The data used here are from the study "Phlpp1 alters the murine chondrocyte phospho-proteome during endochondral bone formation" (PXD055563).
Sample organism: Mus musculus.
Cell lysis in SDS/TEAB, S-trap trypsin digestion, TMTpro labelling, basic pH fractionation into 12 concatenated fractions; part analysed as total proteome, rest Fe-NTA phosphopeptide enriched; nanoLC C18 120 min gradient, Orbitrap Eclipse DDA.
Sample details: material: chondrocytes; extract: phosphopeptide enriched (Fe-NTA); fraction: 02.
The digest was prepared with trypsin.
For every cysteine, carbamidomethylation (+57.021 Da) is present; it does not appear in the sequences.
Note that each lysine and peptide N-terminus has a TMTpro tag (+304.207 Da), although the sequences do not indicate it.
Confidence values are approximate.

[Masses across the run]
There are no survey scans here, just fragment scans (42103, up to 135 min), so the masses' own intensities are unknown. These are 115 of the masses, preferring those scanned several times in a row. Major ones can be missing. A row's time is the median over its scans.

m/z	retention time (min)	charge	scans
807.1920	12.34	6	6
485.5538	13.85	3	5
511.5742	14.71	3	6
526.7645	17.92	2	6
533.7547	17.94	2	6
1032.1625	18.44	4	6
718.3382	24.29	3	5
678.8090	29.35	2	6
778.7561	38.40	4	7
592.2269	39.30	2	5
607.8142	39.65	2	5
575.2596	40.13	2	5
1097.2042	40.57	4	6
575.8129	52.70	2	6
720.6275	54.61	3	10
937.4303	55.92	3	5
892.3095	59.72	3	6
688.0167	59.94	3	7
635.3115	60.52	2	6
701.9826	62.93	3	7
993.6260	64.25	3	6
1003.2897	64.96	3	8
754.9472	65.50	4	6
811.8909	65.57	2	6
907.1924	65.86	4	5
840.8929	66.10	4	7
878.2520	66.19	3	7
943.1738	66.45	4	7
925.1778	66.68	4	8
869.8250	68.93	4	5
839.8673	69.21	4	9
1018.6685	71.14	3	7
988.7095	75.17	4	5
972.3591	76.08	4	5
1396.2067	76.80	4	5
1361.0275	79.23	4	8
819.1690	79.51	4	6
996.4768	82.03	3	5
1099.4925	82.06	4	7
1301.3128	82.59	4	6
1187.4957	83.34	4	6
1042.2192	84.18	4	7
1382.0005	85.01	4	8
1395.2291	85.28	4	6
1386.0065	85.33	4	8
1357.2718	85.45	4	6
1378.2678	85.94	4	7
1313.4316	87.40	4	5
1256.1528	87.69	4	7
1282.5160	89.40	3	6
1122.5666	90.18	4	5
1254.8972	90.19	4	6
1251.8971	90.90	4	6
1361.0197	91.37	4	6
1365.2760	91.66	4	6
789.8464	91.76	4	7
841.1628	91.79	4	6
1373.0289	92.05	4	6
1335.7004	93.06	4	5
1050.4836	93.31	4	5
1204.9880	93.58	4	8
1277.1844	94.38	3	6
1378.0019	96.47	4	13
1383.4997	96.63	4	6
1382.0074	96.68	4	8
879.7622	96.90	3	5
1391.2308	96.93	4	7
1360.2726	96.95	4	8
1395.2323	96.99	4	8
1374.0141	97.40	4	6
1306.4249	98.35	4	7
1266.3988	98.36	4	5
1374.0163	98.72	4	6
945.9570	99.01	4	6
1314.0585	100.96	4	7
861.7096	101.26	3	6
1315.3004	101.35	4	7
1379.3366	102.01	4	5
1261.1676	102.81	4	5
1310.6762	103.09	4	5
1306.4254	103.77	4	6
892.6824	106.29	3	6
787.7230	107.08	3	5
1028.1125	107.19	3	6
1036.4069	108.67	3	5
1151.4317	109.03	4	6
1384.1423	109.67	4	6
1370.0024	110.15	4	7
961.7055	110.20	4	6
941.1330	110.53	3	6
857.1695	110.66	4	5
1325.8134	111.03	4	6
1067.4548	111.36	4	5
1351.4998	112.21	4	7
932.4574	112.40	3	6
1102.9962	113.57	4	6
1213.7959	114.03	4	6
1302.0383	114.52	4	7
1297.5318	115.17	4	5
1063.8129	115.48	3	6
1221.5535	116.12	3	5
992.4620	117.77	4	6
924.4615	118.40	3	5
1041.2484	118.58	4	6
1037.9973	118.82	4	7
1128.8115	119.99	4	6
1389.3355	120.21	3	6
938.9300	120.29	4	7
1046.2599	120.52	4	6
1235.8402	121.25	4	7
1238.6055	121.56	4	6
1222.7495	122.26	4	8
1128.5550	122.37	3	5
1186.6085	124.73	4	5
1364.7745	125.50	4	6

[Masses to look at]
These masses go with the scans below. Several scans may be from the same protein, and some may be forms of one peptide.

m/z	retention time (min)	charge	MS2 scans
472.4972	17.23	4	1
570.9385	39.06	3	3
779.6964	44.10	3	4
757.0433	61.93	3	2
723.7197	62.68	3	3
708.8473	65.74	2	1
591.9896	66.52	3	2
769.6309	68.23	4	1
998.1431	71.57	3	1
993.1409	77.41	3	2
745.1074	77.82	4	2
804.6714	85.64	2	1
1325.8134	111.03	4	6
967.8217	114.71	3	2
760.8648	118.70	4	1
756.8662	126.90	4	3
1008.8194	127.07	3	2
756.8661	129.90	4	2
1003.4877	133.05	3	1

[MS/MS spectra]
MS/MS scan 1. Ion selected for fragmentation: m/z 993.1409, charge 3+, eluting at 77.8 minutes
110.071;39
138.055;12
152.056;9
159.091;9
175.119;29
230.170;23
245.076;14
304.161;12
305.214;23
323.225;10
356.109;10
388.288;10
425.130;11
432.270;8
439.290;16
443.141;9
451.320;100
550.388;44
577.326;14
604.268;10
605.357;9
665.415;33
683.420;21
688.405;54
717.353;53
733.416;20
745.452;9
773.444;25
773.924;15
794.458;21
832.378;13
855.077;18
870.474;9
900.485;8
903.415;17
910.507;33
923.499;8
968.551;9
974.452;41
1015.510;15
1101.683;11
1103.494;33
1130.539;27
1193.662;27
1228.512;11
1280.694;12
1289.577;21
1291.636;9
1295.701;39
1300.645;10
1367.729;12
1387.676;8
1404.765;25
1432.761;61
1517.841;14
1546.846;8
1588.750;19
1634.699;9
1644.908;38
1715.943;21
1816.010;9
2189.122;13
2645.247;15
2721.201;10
Likeliest peptide: TQAQHSS[Phospho]PGEMASSPQGLDNPALLR as its M+1 isotope
Assignment confidence: 45%
Competing matches: TQAQHS[Phospho]SPGEMASSPQGLDNPALLR as its M+1 isotope 45%
Positional isomers that this scan does not fully resolve.
Protein: Protein DDI1 homolog 2 (Ddi2, A2ADY9)
Marked peaks, taking the likeliest candidate:
mz,ion
110.071,immonium H
175.119,y1
1193.662,y11
305.214,whole tag
683.420,y6
733.416,b4
1280.694,y12
1367.729,y13
870.474,b5
968.551,y9
605.357,b3

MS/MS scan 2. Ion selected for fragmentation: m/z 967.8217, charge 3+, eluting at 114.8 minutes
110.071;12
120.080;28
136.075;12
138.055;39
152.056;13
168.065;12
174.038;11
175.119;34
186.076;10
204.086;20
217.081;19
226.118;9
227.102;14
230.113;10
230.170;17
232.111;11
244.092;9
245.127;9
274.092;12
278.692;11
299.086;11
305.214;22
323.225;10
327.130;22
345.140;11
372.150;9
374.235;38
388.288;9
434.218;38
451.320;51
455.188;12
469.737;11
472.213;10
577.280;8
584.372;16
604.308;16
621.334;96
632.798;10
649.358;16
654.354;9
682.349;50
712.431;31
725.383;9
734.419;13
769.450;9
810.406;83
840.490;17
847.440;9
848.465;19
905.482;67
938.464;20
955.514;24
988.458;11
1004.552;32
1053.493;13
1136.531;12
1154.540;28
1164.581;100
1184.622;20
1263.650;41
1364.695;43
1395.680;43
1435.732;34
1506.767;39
Likeliest peptide: S[Phospho]PLQGADTQLAATVCVGNLPFTTR
Assignment confidence: 99%
Competing matches: -
Protein: Methenyltetrahydrofolate synthase domain-containing protein (Mthfsd, Q3URQ7)
Marked peaks:
mz,ion
1164.581,y10
621.334,y5
810.406,b4
905.482,y8
682.349,b3
1364.695,y12
1395.680,b10
1263.650,y11
1506.767,y14
175.119,y1
1435.732,y13
1004.552,y9
712.431,b4-H3PO4
120.080,immonium F
1154.540,b8
955.514,b7-H3PO4
305.214,whole tag
327.130,DTQ-H2O internal
1184.622,b9-H3PO4
938.464,b6
848.465,y7
217.081,DT internal
840.490,b6-H3PO4
604.308,y5-NH3
584.372,b3-H3PO4
734.419,y6
1053.493,b7
1136.531,b8-H2O
345.140,DTQ internal
230.113,TQ internal
472.213,b1
654.354,a3
372.150,QGAD internal
244.092,GAD internal
245.127,PF internal
769.450,b5-H3PO4

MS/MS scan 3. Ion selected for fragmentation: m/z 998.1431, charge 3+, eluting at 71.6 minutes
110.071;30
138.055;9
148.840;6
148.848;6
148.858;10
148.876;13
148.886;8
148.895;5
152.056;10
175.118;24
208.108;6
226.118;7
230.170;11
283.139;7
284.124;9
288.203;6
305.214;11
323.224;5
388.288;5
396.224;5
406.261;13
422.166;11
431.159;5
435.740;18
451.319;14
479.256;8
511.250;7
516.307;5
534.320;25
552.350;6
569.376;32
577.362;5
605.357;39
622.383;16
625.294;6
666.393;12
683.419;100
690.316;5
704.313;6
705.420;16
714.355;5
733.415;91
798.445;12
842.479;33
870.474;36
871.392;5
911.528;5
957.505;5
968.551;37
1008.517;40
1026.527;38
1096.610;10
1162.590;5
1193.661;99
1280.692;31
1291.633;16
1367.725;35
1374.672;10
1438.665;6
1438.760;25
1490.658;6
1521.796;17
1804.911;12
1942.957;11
Likeliest peptide: TQAQHSS[Phospho]PGEM[Oxidation]ASSPQGLDNPALLR
Assignment confidence: 99%
Competing matches: -
Protein: Protein DDI1 homolog 2 (Ddi2, A2ADY9)
Marked peaks:
mz,ion
683.419,y6
1193.661,y11
733.415,b4
605.357,b3
1026.527,b7-H3PO4
968.551,y9
870.474,b5
1367.725,y13
842.479,a5
569.376,y5
1280.692,y12
110.071,immonium H
1438.760,y14
534.320,b2
175.118,y1
435.740,b5++
1521.796,y15-CH4SO
705.420,a4
406.261,b1
666.393,y6-NH3
798.445,y7
1804.911,y18-CH4SO
305.214,whole tag
1096.610,y10
284.124,PGE internal
479.256,b6++
283.139,PQG internal
226.118,PQ internal
511.250,PQGLD internal
704.313,b10++
1490.658,b11-CH4SO
552.350,y5-NH3
625.294,PQGLDN internal
288.203,y2
577.362,a3
957.505,b6
911.528,y8
516.307,b2-H2O
396.224,PQGL internal
431.159,PGEM[Oxidation] internal

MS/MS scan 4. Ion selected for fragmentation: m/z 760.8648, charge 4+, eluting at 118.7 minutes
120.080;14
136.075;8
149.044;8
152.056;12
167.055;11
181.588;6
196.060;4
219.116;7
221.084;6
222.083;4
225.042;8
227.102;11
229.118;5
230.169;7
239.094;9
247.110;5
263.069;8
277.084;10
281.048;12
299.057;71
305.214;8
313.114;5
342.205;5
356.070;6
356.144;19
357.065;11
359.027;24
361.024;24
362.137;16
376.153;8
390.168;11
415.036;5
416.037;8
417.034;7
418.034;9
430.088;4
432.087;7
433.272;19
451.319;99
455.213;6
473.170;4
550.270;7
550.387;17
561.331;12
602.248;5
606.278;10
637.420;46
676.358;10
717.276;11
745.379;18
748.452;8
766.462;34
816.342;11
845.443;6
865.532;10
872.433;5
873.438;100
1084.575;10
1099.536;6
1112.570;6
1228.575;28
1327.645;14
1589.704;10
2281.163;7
Likeliest peptide: QQDS[Phospho]QPEEVM[Oxidation]DVLEM[Oxidation]VESVK
Assignment confidence: 99%
Competing matches: -
Protein: Pinin (Pnn, O35691)
Marked peaks:
mz,ion
873.438,b5-H3PO4
451.319,y1
637.420,y3
766.462,y4
1228.575,b8-H3PO4
433.272,b1
356.144,PEE internal
745.379,b4-H3PO4
550.387,y2
362.137,VM[Oxidation]D internal
1327.645,b9-H3PO4
561.331,b2
390.168,LEM[Oxidation] internal
717.276,PEEVM[Oxidation]D internal
227.102,PE internal
676.358,b3
1589.704,b11-H3PO4
277.084,EM[Oxidation] internal
865.532,y5
305.214,whole tag
748.452,y4-H2O
376.153,EVM[Oxidation] internal
263.069,M[Oxidation]D internal
219.116,VM[Oxidation]-CO internal
455.213,PEEV internal
247.110,VM[Oxidation] internal
229.118,EV internal
602.248,PEEVM[Oxidation] internal

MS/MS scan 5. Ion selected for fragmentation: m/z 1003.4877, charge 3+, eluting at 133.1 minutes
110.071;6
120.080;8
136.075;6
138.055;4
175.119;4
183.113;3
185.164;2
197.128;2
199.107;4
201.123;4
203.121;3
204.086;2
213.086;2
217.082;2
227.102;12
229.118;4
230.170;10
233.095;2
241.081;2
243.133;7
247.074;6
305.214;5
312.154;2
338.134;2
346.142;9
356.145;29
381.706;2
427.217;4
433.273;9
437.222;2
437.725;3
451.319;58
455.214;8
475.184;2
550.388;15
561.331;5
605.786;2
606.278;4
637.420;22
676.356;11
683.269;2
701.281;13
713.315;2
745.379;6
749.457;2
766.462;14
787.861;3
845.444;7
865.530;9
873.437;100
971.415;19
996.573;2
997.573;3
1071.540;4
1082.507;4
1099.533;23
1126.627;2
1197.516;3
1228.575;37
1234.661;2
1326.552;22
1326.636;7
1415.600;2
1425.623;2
Against scan 4, this peptide measures about 31.99 Da lighter. The peaks in common include scan 4's b1, b2, b3, y1, y2, y3, y4 and y5.
Likeliest peptide: QQDS[Phospho]QPEEVMDVLEMVESVK
Assignment confidence: 99%
Competing matches: -
Protein: Pinin (Pnn, O35691)
Marked peaks:
mz,ion
873.437,b5-H3PO4
451.319,y1
1228.575,b8-H3PO4
356.145,PEE internal
1099.533,b7-H3PO4
1326.552,b8
637.420,y3
971.415,b5
550.388,y2
766.462,y4
701.281,PEEVMD internal
227.102,PE internal
676.356,b3
346.142,VMD internal
865.530,y5
433.273,b1
455.214,PEEV internal
243.133,LE internal
745.379,b4-H3PO4
247.074,MD internal
561.331,b2
305.214,whole tag
201.123,EV-CO internal
199.107,PE-CO internal
229.118,EV internal
1197.516,b7
996.573,y6
475.184,EVMD internal
217.082,ES internal
1425.623,b9
338.134,PEE-H2O internal

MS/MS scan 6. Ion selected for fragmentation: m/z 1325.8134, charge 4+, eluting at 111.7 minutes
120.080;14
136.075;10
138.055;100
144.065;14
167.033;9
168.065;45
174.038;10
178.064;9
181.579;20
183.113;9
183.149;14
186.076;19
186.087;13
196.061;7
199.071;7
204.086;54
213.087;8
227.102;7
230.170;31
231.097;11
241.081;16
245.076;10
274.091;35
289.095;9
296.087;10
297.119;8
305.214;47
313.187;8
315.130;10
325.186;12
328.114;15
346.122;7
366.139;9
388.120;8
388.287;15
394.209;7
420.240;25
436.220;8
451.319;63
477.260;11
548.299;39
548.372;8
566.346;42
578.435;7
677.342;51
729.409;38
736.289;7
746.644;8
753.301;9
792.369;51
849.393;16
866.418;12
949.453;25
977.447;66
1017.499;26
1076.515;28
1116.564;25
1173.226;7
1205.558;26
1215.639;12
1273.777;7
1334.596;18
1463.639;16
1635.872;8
Likeliest peptide: DGAEDGQVEEEPLNS[Phospho]EDDVS[Phospho]DEEGQELFDTENVVVCQYDK
Assignment confidence: 45%
Competing matches: DGAEDGQVEEEPLNS[Phospho]EDDVSDEEGQELFDT[Phospho]ENVVVCQYDK 20%; DGAEDGQVEEEPLNSEDDVS[Phospho]DEEGQELFDT[Phospho]ENVVVCQYDK 20%
Positional isomers that this scan does not fully resolve.
Protein: Transcription initiation factor IIA subunit 1 (Gtf2a1, Q99PM3)
Marked peaks, taking the likeliest candidate:
mz,ion
977.447,b7
451.319,y1
792.369,b5
677.342,b4
305.214,whole tag
566.346,y2
548.299,b3
729.409,y3
1076.515,b8
1017.499,y5
1205.558,b9
420.240,b1
1116.564,y6
949.453,a7
1334.596,b10
1463.639,b11
849.393,b6
328.114,DTE-H2O internal
120.080,immonium F
186.087,GQ internal
325.186,PLN internal
1215.639,y7
231.097,TE internal
477.260,b2
315.130,EGQ internal
136.075,immonium Y
245.076,ED internal
289.095,CQ internal
297.119,EGQ-H2O internal
313.187,NVV internal
213.087,TE-H2O internal
227.102,EP internal
346.122,DTE internal

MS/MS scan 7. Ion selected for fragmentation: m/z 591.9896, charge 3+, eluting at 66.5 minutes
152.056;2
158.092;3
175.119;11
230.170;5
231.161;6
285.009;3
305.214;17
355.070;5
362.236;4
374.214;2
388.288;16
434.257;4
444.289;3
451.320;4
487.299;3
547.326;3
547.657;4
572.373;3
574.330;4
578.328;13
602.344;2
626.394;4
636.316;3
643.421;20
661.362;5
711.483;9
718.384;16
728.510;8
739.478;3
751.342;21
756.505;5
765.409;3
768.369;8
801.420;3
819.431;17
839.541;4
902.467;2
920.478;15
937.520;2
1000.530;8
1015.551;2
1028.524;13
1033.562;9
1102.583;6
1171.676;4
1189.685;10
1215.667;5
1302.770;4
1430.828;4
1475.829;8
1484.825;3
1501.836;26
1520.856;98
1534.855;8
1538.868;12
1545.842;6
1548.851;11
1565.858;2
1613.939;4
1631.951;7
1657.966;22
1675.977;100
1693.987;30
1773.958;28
Likeliest peptide: RLS[Phospho]LTTGSSIQAR
Assignment confidence: 99%
Competing matches: -
Protein: Breast cancer anti-estrogen resistance protein 3 homolog (Bcar3, Q9QZK2)
Marked peaks:
mz,ion
1773.958,p
643.421,b3-H3PO4
305.214,whole tag
819.431,y8
718.384,y7
920.478,y9
175.119,y1
1189.685,b9-H3PO4
1033.562,y10
231.161,b1++
1102.583,y11-H3PO4
756.505,b4-H3PO4
661.362,y6
1215.667,y12-H3PO4
1430.828,b11-H3PO4
574.330,y5
1302.770,b10-H3PO4
487.299,y4
158.092,y1-NH3
801.420,y8-H2O
902.467,y9-H2O
937.520,b5-H2O
374.214,y3
1015.551,y10-H2O

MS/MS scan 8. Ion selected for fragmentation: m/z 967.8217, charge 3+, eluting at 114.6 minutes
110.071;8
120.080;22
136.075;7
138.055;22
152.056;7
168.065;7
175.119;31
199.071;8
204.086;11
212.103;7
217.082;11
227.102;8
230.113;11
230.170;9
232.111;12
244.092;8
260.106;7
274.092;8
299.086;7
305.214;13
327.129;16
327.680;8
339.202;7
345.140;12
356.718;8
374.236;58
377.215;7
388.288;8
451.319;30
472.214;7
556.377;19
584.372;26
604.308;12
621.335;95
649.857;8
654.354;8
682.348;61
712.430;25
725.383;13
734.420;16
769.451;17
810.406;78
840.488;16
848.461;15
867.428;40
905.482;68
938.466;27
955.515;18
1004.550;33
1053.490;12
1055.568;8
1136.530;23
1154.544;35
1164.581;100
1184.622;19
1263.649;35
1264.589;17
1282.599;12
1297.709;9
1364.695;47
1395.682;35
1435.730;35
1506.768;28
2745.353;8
The same precursor as scan 2 and at about the same time. Shared peaks include that scan's y7, y8, y9, y10, y11, y12, y13 and y14.
Likeliest peptide: S[Phospho]PLQGADTQLAATVCVGNLPFTTR
Assignment confidence: 99%
Competing matches: -
Protein: Methenyltetrahydrofolate synthase domain-containing protein (Mthfsd, Q3URQ7)
Marked peaks:
mz,ion
1164.581,y10
621.335,y5
810.406,b4
905.482,y8
682.348,b3
1364.695,y12
867.428,b5
1435.730,y13
1154.544,b8
1395.682,b10
1263.649,y11
1004.550,y9
175.119,y1
1506.768,y14
938.466,b6
584.372,b3-H3PO4
712.430,b4-H3PO4
1136.530,b8-H2O
120.080,immonium F
1184.622,b9-H3PO4
955.515,b7-H3PO4
769.451,b5-H3PO4
1264.589,b9-H2O
840.488,b6-H3PO4
327.129,DTQ-H2O internal
734.420,y6
848.461,y7
305.214,whole tag
345.140,DTQ internal
604.308,y5-NH3
1282.599,b9
1053.490,b7
232.111,VC-CO internal
217.082,DT internal
230.113,TQ internal
1297.709,b10-H3PO4
654.354,a3
244.092,GAD internal
199.071,DT-H2O internal
212.103,TQ-H2O internal
339.202,PLQ internal
377.215,y3
260.106,VC internal
472.214,b1

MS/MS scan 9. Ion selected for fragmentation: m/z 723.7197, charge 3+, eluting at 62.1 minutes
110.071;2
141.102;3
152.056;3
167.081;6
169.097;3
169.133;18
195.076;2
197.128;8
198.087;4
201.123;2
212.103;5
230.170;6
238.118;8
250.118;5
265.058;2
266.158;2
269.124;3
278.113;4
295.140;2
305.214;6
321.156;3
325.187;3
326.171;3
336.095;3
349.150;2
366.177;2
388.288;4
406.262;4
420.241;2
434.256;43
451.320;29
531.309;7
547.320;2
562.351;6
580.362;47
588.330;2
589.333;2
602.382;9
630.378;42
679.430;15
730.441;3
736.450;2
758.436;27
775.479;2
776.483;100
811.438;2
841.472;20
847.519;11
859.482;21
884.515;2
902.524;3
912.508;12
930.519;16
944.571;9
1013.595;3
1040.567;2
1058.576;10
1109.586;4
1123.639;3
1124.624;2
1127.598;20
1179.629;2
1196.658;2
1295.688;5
Likeliest peptide: EPVQTAQS[Phospho]PAPVEK
Assignment confidence: 99%
Competing matches: -
Protein: SR-related and CTD-associated factor 8 (Scaf8, Q6DID3)
Marked peaks:
mz,ion
776.483,y4
580.362,y2
434.256,b1
630.378,b3
451.320,y1
758.436,b4
859.482,b5
841.472,b5-H2O
1127.598,b8-H3PO4
169.133,PV-CO internal
930.519,b6
679.430,y3
912.508,b6-H2O
847.519,y5
1058.576,b7
602.382,a3
944.571,y6
197.128,PV internal
531.309,b2
305.214,whole tag
562.351,y2-H2O
1295.688,b10-H3PO4
406.262,a1
326.171,PVE internal
325.187,PVQ internal
730.441,a4
902.524,a6
1013.595,y7-H3PO4
336.095,S[Phospho]PA internal
169.097,PA internal
141.102,PA-CO internal
265.058,S[Phospho]P internal
1040.567,b7-H2O

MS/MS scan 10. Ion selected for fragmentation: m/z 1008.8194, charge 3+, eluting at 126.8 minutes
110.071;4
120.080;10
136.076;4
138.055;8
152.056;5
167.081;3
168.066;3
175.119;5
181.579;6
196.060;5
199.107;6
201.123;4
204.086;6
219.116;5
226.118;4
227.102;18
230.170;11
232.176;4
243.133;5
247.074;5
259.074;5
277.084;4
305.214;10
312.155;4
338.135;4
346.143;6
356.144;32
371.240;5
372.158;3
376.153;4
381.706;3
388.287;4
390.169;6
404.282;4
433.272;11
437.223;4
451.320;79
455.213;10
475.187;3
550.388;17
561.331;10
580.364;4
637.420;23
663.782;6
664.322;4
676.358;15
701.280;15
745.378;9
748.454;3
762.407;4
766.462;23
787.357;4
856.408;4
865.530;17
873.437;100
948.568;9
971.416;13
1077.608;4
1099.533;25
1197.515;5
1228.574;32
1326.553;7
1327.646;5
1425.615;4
Compared with scan 4, the neutral mass is about 15.99 Da lighter. Recurring here: that scan's b1, b2, b3, y1, y2, y3, y4 and y5.
Likeliest peptide: QQDS[Phospho]QPEEVMDVLEM[Oxidation]VESVK
Assignment confidence: 85%
Competing matches: QQDS[Phospho]QPEEVM[Oxidation]DVLEMVESVK 15%
Positional isomers that this scan does not fully resolve.
Protein: Pinin (Pnn, O35691)
Marked peaks, taking the likeliest candidate:
mz,ion
873.437,b5-H3PO4
451.320,y1
1228.574,b8-H3PO4
356.144,PEE internal
1099.533,b7-H3PO4
637.420,y3
766.462,y4
227.102,PE internal
865.530,y5
550.388,y2
676.358,b3
701.280,PEEVMD internal
971.416,b5
433.272,b1
305.214,whole tag
561.331,b2
455.213,PEEV internal
745.378,b4-H3PO4
948.568,y6-CH4SO
1326.553,b8
199.107,PE-CO internal
390.169,LEM[Oxidation] internal
346.143,VMD internal
1327.646,b9-H3PO4
259.074,EM[Oxidation]-H2O internal
243.133,LE internal
1197.515,b7
247.074,MD internal
277.084,EM[Oxidation] internal
226.118,QP internal
1077.608,y7-CH4SO
376.153,EM[Oxidation]V internal
338.135,PEE-H2O internal
1425.615,b9
748.454,y4-H2O
372.158,LEM[Oxidation]-H2O internal
475.187,EVMD internal

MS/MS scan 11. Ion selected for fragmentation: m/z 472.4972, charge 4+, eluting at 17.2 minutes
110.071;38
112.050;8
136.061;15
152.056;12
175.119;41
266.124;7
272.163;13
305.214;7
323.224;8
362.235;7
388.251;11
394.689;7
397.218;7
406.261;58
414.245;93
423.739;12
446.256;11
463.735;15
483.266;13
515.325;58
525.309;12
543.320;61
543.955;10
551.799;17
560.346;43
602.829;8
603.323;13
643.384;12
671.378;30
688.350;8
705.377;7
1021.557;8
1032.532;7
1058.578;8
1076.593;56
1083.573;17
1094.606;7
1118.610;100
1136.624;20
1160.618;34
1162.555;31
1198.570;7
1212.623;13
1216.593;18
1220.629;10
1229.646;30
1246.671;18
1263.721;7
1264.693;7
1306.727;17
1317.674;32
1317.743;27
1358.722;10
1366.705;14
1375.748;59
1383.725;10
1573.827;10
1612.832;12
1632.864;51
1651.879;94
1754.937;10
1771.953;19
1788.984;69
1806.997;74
Likeliest peptide: THQPERPRS[Phospho]PAAR
Assignment confidence: 99%
Competing matches: -
Protein: Zinc finger protein 219 (Znf219, Q6IQX8)
Marked peaks:
mz,ion
1118.610,y10-H3PO4
414.245,y4
543.320,b2
1375.748,b9-H3PO4
406.261,b1
515.325,a2
175.119,y1
110.071,immonium H
671.378,b3
1216.593,y10
1246.671,y11-H3PO4
1306.727,b8
483.266,y5-H3PO4
272.163,b2++
643.384,a3
525.309,b2-H2O
1383.725,y12-H3PO4
1021.557,y9-H3PO4
266.124,HQ internal
305.214,whole tag
397.218,y4-NH3

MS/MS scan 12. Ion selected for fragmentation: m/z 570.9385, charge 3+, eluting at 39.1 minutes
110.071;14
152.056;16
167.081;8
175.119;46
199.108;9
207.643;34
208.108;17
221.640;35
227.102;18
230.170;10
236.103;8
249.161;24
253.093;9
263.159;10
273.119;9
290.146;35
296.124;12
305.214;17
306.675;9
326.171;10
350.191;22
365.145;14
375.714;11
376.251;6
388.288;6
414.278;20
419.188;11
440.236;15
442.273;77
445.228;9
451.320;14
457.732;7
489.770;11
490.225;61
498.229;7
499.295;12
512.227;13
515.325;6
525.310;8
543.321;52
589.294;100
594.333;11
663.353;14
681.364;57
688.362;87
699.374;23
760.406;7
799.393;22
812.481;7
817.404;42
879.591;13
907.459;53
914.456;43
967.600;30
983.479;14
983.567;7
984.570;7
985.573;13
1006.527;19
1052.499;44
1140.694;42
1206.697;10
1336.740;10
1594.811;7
Likeliest peptide: HTSS[Phospho]PEVVAEDR
Assignment confidence: 50%
Competing matches: HTS[Phospho]SPEVVAEDR 45%; HT[Phospho]SSPEVVAEDR 5%
Positional isomers that this scan does not fully resolve.
Protein: Rho family-interacting cell polarization regulator 1 (Ripor1, Q68FE6)
Marked peaks, taking the likeliest candidate:
mz,ion
589.294,y5
688.362,y6
442.273,b1
490.225,y4
543.321,b2
175.119,y1
914.456,y8
817.404,y7
221.640,b1++
290.146,y2
699.374,b4-H3PO4
350.191,b4-H3PO4++
799.393,y7-H2O
414.278,a1
227.102,PE internal
305.214,whole tag
983.479,y9-H3PO4
110.071,immonium H
512.227,b6++
419.188,y3
326.171,PEV internal
263.159,b2-H2O++
273.119,y2-NH3
306.675,b3-H2O++
199.108,PE-CO internal
525.310,b2-H2O
457.732,y8++
515.325,a2

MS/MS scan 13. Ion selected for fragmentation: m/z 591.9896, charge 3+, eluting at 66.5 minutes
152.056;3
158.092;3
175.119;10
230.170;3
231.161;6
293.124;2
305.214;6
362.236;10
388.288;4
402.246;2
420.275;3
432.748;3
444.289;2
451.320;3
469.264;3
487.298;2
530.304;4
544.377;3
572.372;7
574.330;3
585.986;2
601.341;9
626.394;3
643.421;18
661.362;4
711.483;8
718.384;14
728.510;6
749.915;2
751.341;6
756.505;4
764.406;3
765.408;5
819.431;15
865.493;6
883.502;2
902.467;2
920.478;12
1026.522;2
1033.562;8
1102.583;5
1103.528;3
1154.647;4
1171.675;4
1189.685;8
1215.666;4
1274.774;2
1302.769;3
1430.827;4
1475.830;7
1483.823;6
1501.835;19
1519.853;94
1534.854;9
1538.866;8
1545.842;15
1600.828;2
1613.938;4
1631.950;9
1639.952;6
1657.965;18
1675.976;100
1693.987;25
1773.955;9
The same precursor as scan 7 and at about the same time. Shared peaks include that scan's y1, y4, y5, y6, y7, y8, y9 and y10.
Likeliest peptide: RLS[Phospho]LTTGSSIQAR
Assignment confidence: 99%
Competing matches: -
Protein: Breast cancer anti-estrogen resistance protein 3 homolog (Bcar3, Q9QZK2)
Marked peaks:
mz,ion
643.421,b3-H3PO4
819.431,y8
718.384,y7
920.478,y9
175.119,y1
1773.955,p
1189.685,b9-H3PO4
1033.562,y10
231.161,b1++
305.214,whole tag
1102.583,y11-H3PO4
1430.827,b11-H3PO4
756.505,b4-H3PO4
661.362,y6
1215.666,y12-H3PO4
158.092,y1-NH3
1302.769,b10-H3PO4
574.330,y5
469.264,b5-H2O++
487.298,y4
585.986,p-H2O+++
902.467,y9-H2O

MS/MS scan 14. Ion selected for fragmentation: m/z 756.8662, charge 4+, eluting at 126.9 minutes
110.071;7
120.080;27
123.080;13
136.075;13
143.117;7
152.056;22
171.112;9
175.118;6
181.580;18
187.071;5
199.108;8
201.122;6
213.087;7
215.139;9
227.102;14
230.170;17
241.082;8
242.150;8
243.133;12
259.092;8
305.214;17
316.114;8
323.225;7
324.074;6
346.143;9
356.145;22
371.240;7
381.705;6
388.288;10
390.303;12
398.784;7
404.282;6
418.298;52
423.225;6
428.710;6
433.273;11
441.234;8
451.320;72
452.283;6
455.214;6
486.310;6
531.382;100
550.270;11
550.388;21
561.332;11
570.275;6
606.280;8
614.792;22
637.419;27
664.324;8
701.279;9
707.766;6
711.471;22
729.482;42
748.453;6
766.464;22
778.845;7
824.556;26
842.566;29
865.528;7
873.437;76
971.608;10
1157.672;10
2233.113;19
The same neutral mass as scan 10, in a different charge state and at about the same time. Recurring here: that scan's b1, b2, y1, y2, y3, y4 and y5.
Likeliest peptide: QQDS[Phospho]QPEEVMDVLEM[Oxidation]VESVK
Assignment confidence: 50%
Competing matches: QQDS[Phospho]QPEEVM[Oxidation]DVLEMVESVK 40%
Positional isomers that this scan does not fully resolve.
Protein: Pinin (Pnn, O35691)
Marked peaks, taking the likeliest candidate:
mz,ion
873.437,b5-H3PO4
451.320,y1
637.419,y3
766.464,y4
356.145,PEE internal
550.388,y2
305.214,whole tag
433.273,b1
561.332,b2
701.279,PEEVMD internal
346.143,VMD internal
865.528,y5
748.453,y4-H2O
455.214,PEEV internal

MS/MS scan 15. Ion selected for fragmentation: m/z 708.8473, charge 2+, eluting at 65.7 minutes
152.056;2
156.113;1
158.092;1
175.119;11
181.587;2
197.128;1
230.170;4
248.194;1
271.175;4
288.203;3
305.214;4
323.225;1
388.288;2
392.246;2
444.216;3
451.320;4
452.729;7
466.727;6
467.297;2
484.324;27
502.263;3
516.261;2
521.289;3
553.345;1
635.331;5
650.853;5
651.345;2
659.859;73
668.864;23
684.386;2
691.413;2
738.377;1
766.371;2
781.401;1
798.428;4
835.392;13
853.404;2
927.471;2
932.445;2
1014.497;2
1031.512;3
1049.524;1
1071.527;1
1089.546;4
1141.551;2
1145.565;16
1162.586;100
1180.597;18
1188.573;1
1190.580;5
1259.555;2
Likeliest peptide: SENMS[Phospho]PVLR
Assignment confidence: 99%
Competing matches: -
Protein: FAS-associated death domain protein (Fadd, Q61160)
Marked peaks:
mz,ion
659.859,p-H3PO4++
484.324,y4
835.392,b5-H3PO4
175.119,y1
635.331,b3
798.428,y7-H3PO4
271.175,y2-NH3
305.214,whole tag
521.289,b2
288.203,y2
1031.512,b7-H3PO4
927.471,y8-H3PO4
392.246,b1
684.386,y6-H3PO4
766.371,b4
467.297,y4-NH3
932.445,b6-H3PO4
553.345,y5-H3PO4
738.377,a4
197.128,PV internal
158.092,y1-NH3

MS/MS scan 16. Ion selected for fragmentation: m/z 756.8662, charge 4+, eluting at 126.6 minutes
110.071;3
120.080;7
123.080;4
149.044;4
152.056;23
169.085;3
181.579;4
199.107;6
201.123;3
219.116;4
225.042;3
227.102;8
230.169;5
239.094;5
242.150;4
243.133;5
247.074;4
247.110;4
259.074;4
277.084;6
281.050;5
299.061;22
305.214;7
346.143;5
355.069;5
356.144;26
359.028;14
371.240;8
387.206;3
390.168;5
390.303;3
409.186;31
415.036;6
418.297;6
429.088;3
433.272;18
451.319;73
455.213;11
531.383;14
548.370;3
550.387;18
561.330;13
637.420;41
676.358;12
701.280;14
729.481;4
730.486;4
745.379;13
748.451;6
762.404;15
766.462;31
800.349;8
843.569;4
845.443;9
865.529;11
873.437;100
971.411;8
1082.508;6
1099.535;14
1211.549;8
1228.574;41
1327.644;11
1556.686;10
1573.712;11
Same neutral mass as scan 10, in a different charge state and at about the same time. Shared peaks include that scan's b2, b3, b5, y1, y2, y3, y4 and y5.
Likeliest peptide: QQDS[Phospho]QPEEVMDVLEM[Oxidation]VESVK
Assignment confidence: 90%
Competing matches: QQDS[Phospho]QPEEVM[Oxidation]DVLEMVESVK 5%
Positional isomers that this scan does not fully resolve.
Protein: Pinin (Pnn, O35691)
Marked peaks, taking the likeliest candidate:
mz,ion
873.437,b5-H3PO4
451.319,y1
1228.574,b8-H3PO4
637.420,y3
766.462,y4
356.144,PEE internal
550.387,y2
433.272,b1
701.280,PEEVMD internal
1099.535,b7-H3PO4
561.330,b2
745.379,b4-H3PO4
676.358,b3
865.529,y5
1327.644,b9-H3PO4
1573.712,b11-H3PO4
455.213,PEEV internal
227.102,PE internal
971.411,b5
305.214,whole tag
748.451,y4-H2O
277.084,EM[Oxidation] internal
199.107,PE-CO internal
390.168,LEM[Oxidation] internal
346.143,VMD internal
243.133,LE internal
247.074,MD internal
259.074,EM[Oxidation]-H2O internal
219.116,M[Oxidation]V-CO internal
247.110,M[Oxidation]V internal

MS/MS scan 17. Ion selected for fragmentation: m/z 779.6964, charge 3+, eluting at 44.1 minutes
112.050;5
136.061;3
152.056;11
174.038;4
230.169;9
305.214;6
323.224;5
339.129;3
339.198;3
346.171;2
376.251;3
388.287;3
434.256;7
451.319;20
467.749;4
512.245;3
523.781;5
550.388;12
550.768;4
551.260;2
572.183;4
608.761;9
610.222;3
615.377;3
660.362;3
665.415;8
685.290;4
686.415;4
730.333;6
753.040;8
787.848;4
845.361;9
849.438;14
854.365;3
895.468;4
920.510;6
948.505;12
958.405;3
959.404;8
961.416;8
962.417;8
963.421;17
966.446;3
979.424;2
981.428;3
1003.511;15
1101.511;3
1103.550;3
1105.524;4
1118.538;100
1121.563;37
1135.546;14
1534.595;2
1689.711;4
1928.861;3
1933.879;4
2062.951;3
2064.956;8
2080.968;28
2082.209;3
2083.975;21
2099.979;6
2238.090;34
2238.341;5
Likeliest peptide: ESRQES[Phospho]DPEDDDVK
Assignment confidence: 99%
Competing matches: -
Protein: Pinin (Pnn, O35691)
Marked peaks:
mz,ion
1118.538,b7-H3PO4
1121.563,y7
451.319,y1
1003.511,b6-H3PO4
550.388,y2
608.761,b7++
845.361,b12-H3PO4++
665.415,y3
434.256,b1
730.333,b10-H3PO4++
305.214,whole tag
467.749,b5++
1689.711,b12-H3PO4
572.183,PEDDD internal
895.468,y5
787.848,b11-H3PO4++
339.198,b3++
1103.550,y7-H2O
660.362,b3-NH3

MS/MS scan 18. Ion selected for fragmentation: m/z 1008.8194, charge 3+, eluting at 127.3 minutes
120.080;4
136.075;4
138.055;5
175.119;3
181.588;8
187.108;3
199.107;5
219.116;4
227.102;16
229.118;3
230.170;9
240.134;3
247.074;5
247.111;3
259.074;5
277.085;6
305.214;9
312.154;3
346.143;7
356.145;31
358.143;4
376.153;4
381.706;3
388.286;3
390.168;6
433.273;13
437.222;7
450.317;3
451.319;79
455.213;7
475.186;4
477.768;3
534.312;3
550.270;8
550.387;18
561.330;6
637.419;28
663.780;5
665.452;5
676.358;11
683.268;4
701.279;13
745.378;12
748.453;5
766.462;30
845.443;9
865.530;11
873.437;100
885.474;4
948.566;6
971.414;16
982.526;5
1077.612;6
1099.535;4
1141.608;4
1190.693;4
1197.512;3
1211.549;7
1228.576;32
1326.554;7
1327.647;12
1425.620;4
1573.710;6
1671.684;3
Same precursor as scan 10. The peaks in common include that scan's b7, b8, b9, y1, y2, y3, y4 and y5.
Likeliest peptide: QQDS[Phospho]QPEEVMDVLEM[Oxidation]VESVK
Assignment confidence: 99%
Competing matches: -
Protein: Pinin (Pnn, O35691)
Marked peaks:
mz,ion
873.437,b5-H3PO4
451.319,y1
1228.576,b8-H3PO4
356.145,PEE internal
766.462,y4
637.419,y3
550.387,y2
227.102,PE internal
971.414,b5
433.273,b1
701.279,PEEVMD internal
745.378,b4-H3PO4
1327.647,b9-H3PO4
865.530,y5
676.358,b3
305.214,whole tag
1326.554,b8
455.213,PEEV internal
346.143,VMD internal
1573.710,b11-H3PO4
561.330,b2
277.085,EM[Oxidation] internal
1077.612,y7-CH4SO
948.566,y6-CH4SO
390.168,LEM[Oxidation] internal
199.107,PE-CO internal
748.453,y4-H2O
259.074,EM[Oxidation]-H2O internal
247.074,MD internal
1190.693,y8-CH4SO
219.116,M[Oxidation]V-CO internal
1099.535,b7-H3PO4
475.186,EVMD internal
1141.608,y7
376.153,EM[Oxidation]V internal
1425.620,b9
358.143,EM[Oxidation]V-H2O internal
229.118,EV internal
247.111,M[Oxidation]V internal
1671.684,b11
1197.512,b7
187.108,SV internal

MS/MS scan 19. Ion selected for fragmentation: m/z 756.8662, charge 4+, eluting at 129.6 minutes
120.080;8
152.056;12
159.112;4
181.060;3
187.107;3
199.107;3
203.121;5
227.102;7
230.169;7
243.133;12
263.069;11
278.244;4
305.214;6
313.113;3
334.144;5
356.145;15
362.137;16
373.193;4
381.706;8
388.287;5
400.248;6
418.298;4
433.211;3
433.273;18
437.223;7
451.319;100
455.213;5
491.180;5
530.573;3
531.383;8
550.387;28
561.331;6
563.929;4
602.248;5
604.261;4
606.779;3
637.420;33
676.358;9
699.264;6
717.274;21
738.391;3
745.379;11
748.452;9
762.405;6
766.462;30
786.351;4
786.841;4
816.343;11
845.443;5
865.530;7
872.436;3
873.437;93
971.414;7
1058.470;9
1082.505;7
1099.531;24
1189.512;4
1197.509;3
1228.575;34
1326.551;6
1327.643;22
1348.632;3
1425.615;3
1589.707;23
The same precursor as scan 16, but 3 min later. A modification may sit on another residue here, which would move the fragments between the two sites. Recurring here: that scan's b2, b3, b5, y1, y2, y3, y4 and y5.
Likeliest peptide: QQDS[Phospho]QPEEVM[Oxidation]DVLEMVESVK
Assignment confidence: 90%
Competing matches: QQDS[Phospho]QPEEVMDVLEM[Oxidation]VESVK 10%
Positional isomers that this scan does not fully resolve.
Protein: Pinin (Pnn, O35691)
Marked peaks, taking the likeliest candidate:
mz,ion
451.319,y1
873.437,b5-H3PO4
1228.575,b8-H3PO4
637.420,y3
766.462,y4
550.387,y2
1099.531,b7-H3PO4
1589.707,b11-H3PO4
1327.643,b9-H3PO4
717.274,PEEVM[Oxidation]D internal
433.273,b1
362.137,VM[Oxidation]D internal
356.145,PEE internal
243.133,LE internal
263.069,M[Oxidation]D internal
745.379,b4-H3PO4
748.452,y4-H2O
676.358,b3
227.102,PE internal
865.530,y5
971.414,b5
305.214,whole tag
1326.551,b8
561.331,b2
491.180,EVM[Oxidation]D internal
602.248,PEEVM[Oxidation] internal
455.213,PEEV internal
159.112,SV-CO internal
1425.615,b9
199.107,PE-CO internal
1197.509,b7
187.107,SV internal

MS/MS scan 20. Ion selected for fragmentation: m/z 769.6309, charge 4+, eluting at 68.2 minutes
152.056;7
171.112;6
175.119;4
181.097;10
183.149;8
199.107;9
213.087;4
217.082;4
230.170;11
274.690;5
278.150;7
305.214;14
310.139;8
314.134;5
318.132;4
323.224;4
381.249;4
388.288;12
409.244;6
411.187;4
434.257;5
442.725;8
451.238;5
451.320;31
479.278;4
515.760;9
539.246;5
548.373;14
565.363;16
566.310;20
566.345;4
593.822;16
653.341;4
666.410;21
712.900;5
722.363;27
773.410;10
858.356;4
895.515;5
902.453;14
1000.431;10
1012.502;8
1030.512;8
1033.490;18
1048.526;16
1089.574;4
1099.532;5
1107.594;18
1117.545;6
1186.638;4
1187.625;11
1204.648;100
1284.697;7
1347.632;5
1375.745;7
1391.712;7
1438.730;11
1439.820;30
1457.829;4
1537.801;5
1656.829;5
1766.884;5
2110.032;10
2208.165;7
Likeliest peptide: SSSSS[Phospho]PTQSETPTPLPPDTQTNK
Assignment confidence: 95%
Competing matches: -
Protein: Scm-like with four MBT domains protein 1 (Sfmbt1, Q9JMD1)
Marked peaks:
mz,ion
1204.648,y8
451.320,y1
722.363,b5-H3PO4
666.410,y3
566.310,b3
1107.594,y7
1048.526,b8-H3PO4
565.363,y2
593.822,y8-H2O++
305.214,whole tag
1187.625,y8-NH3
1000.431,b7-H2O
181.097,PT-H2O internal
199.107,PT internal
310.139,PPD internal
171.112,PT-CO internal
409.244,PTPL internal
539.246,PPDTQ internal
895.515,y5
314.134,PDT internal
213.087,PD internal
318.132,SET internal
479.278,b2
411.187,PPDT internal
1186.638,y8-H2O
653.341,b4
217.082,SE internal

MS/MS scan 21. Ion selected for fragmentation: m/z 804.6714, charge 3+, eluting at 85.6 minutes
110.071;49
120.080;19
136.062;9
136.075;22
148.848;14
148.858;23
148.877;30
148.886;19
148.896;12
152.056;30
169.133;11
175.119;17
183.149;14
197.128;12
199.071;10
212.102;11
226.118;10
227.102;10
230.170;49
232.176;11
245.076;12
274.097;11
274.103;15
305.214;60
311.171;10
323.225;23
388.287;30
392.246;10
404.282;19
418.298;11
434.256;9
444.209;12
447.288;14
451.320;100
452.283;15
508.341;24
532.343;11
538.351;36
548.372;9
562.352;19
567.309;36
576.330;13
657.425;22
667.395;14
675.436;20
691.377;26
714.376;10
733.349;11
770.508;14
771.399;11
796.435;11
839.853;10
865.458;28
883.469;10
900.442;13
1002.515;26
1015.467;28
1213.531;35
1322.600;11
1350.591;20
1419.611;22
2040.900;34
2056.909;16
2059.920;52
Likeliest peptide: FDFGEDS[Phospho]EHS[Phospho]EESK as its M+1 isotope
Assignment confidence: 99%
Competing matches: -
Protein: SR-related and CTD-associated factor 8 (Scaf8, Q6DID3)
Marked peaks:
mz,ion
451.320,y1
305.214,whole tag
110.071,immonium H
538.351,y2
567.309,b2
1213.531,b8-H3PO4
1015.467,b6
865.458,y5-H3PO4
1002.515,y6-H3PO4
1350.591,b9-H3PO4
120.080,immonium F
452.283,b1
667.395,y3
900.442,b5
771.399,b4
796.435,y4
714.376,b3

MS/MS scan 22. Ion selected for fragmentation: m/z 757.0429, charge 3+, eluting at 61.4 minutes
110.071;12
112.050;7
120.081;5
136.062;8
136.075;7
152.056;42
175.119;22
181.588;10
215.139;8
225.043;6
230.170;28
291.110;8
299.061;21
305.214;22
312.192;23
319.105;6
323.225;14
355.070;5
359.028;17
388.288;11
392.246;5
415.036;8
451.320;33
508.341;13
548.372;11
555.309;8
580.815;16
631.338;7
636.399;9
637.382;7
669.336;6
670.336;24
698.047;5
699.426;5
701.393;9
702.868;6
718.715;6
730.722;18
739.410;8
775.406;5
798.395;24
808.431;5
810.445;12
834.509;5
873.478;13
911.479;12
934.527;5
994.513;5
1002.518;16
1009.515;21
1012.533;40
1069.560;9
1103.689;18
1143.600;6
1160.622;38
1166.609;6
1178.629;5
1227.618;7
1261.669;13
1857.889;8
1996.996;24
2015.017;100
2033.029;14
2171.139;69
Likeliest peptide: unassigned

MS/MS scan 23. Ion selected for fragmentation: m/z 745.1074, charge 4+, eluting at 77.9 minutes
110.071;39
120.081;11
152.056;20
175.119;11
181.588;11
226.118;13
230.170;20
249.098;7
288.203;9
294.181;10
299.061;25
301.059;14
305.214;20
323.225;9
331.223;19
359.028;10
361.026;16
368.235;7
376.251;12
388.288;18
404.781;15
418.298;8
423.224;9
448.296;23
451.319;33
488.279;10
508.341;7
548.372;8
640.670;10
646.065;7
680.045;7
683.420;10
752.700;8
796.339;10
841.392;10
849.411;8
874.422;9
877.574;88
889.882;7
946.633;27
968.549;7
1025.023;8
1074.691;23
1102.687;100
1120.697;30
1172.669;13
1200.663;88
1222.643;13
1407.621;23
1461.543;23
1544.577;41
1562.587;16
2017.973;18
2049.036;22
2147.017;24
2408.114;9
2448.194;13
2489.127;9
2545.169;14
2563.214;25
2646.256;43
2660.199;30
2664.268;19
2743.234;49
Likeliest peptide: no confident match

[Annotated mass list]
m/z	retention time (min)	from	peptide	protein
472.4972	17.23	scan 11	THQPERPRS[Phospho]PAAR	Znf219
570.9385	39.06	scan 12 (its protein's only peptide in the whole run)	HTSS[Phospho]PEVVAEDR (site uncertain)	Ripor1 (rests on one peptide)
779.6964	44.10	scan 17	ESRQES[Phospho]DPEDDDVK	Pnn
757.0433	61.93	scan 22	not assigned	-
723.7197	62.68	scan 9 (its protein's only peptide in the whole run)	EPVQTAQS[Phospho]PAPVEK	Scaf8 (rests on one peptide)
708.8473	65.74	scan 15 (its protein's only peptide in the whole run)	SENMS[Phospho]PVLR	Fadd (rests on one peptide)
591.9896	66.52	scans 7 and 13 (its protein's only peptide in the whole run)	RLS[Phospho]LTTGSSIQAR	Bcar3 (rests on one peptide)
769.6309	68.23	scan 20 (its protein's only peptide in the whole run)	SSSSS[Phospho]PTQSETPTPLPPDTQTNK	Sfmbt1 (rests on one peptide)
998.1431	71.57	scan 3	TQAQHSS[Phospho]PGEM[Oxidation]ASSPQGLDNPALLR	Ddi2
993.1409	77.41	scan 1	TQAQHSS[Phospho]PGEMASSPQGLDNPALLR as its M+1 isotope (site uncertain)	Ddi2
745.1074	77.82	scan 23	not assigned	-
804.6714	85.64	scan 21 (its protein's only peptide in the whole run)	FDFGEDS[Phospho]EHS[Phospho]EESK as its M+1 isotope	Scaf8 (rests on one peptide)
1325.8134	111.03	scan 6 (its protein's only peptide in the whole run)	DGAEDGQVEEEPLNS[Phospho]EDDVS[Phospho]DEEGQELFDTENVVVCQYDK (site uncertain)	Gtf2a1 (rests on one peptide)
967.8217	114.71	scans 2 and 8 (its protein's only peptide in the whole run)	S[Phospho]PLQGADTQLAATVCVGNLPFTTR	Mthfsd (rests on one peptide)
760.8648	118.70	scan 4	QQDS[Phospho]QPEEVM[Oxidation]DVLEM[Oxidation]VESVK	Pnn
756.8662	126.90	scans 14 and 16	QQDS[Phospho]QPEEVMDVLEM[Oxidation]VESVK (site uncertain)	Pnn
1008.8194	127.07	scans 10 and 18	QQDS[Phospho]QPEEVMDVLEM[Oxidation]VESVK	Pnn
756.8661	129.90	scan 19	QQDS[Phospho]QPEEVM[Oxidation]DVLEMVESVK (site uncertain)	Pnn
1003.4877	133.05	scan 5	QQDS[Phospho]QPEEVMDVLEMVESVK	Pnn

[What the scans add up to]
- Scans 4, 5, 10, 14, 16, 17, 18 and 19: 2 peptides of Pinin (Pnn, O35691). These scans cover residues 95-108 and 377-396 of its 725 residues.
- Scans 9 and 21: 2 peptides of SR-related and CTD-associated factor 8 (Scaf8, Q6DID3). These scans cover residues 267-280 and 610-623 of its 1268 residues.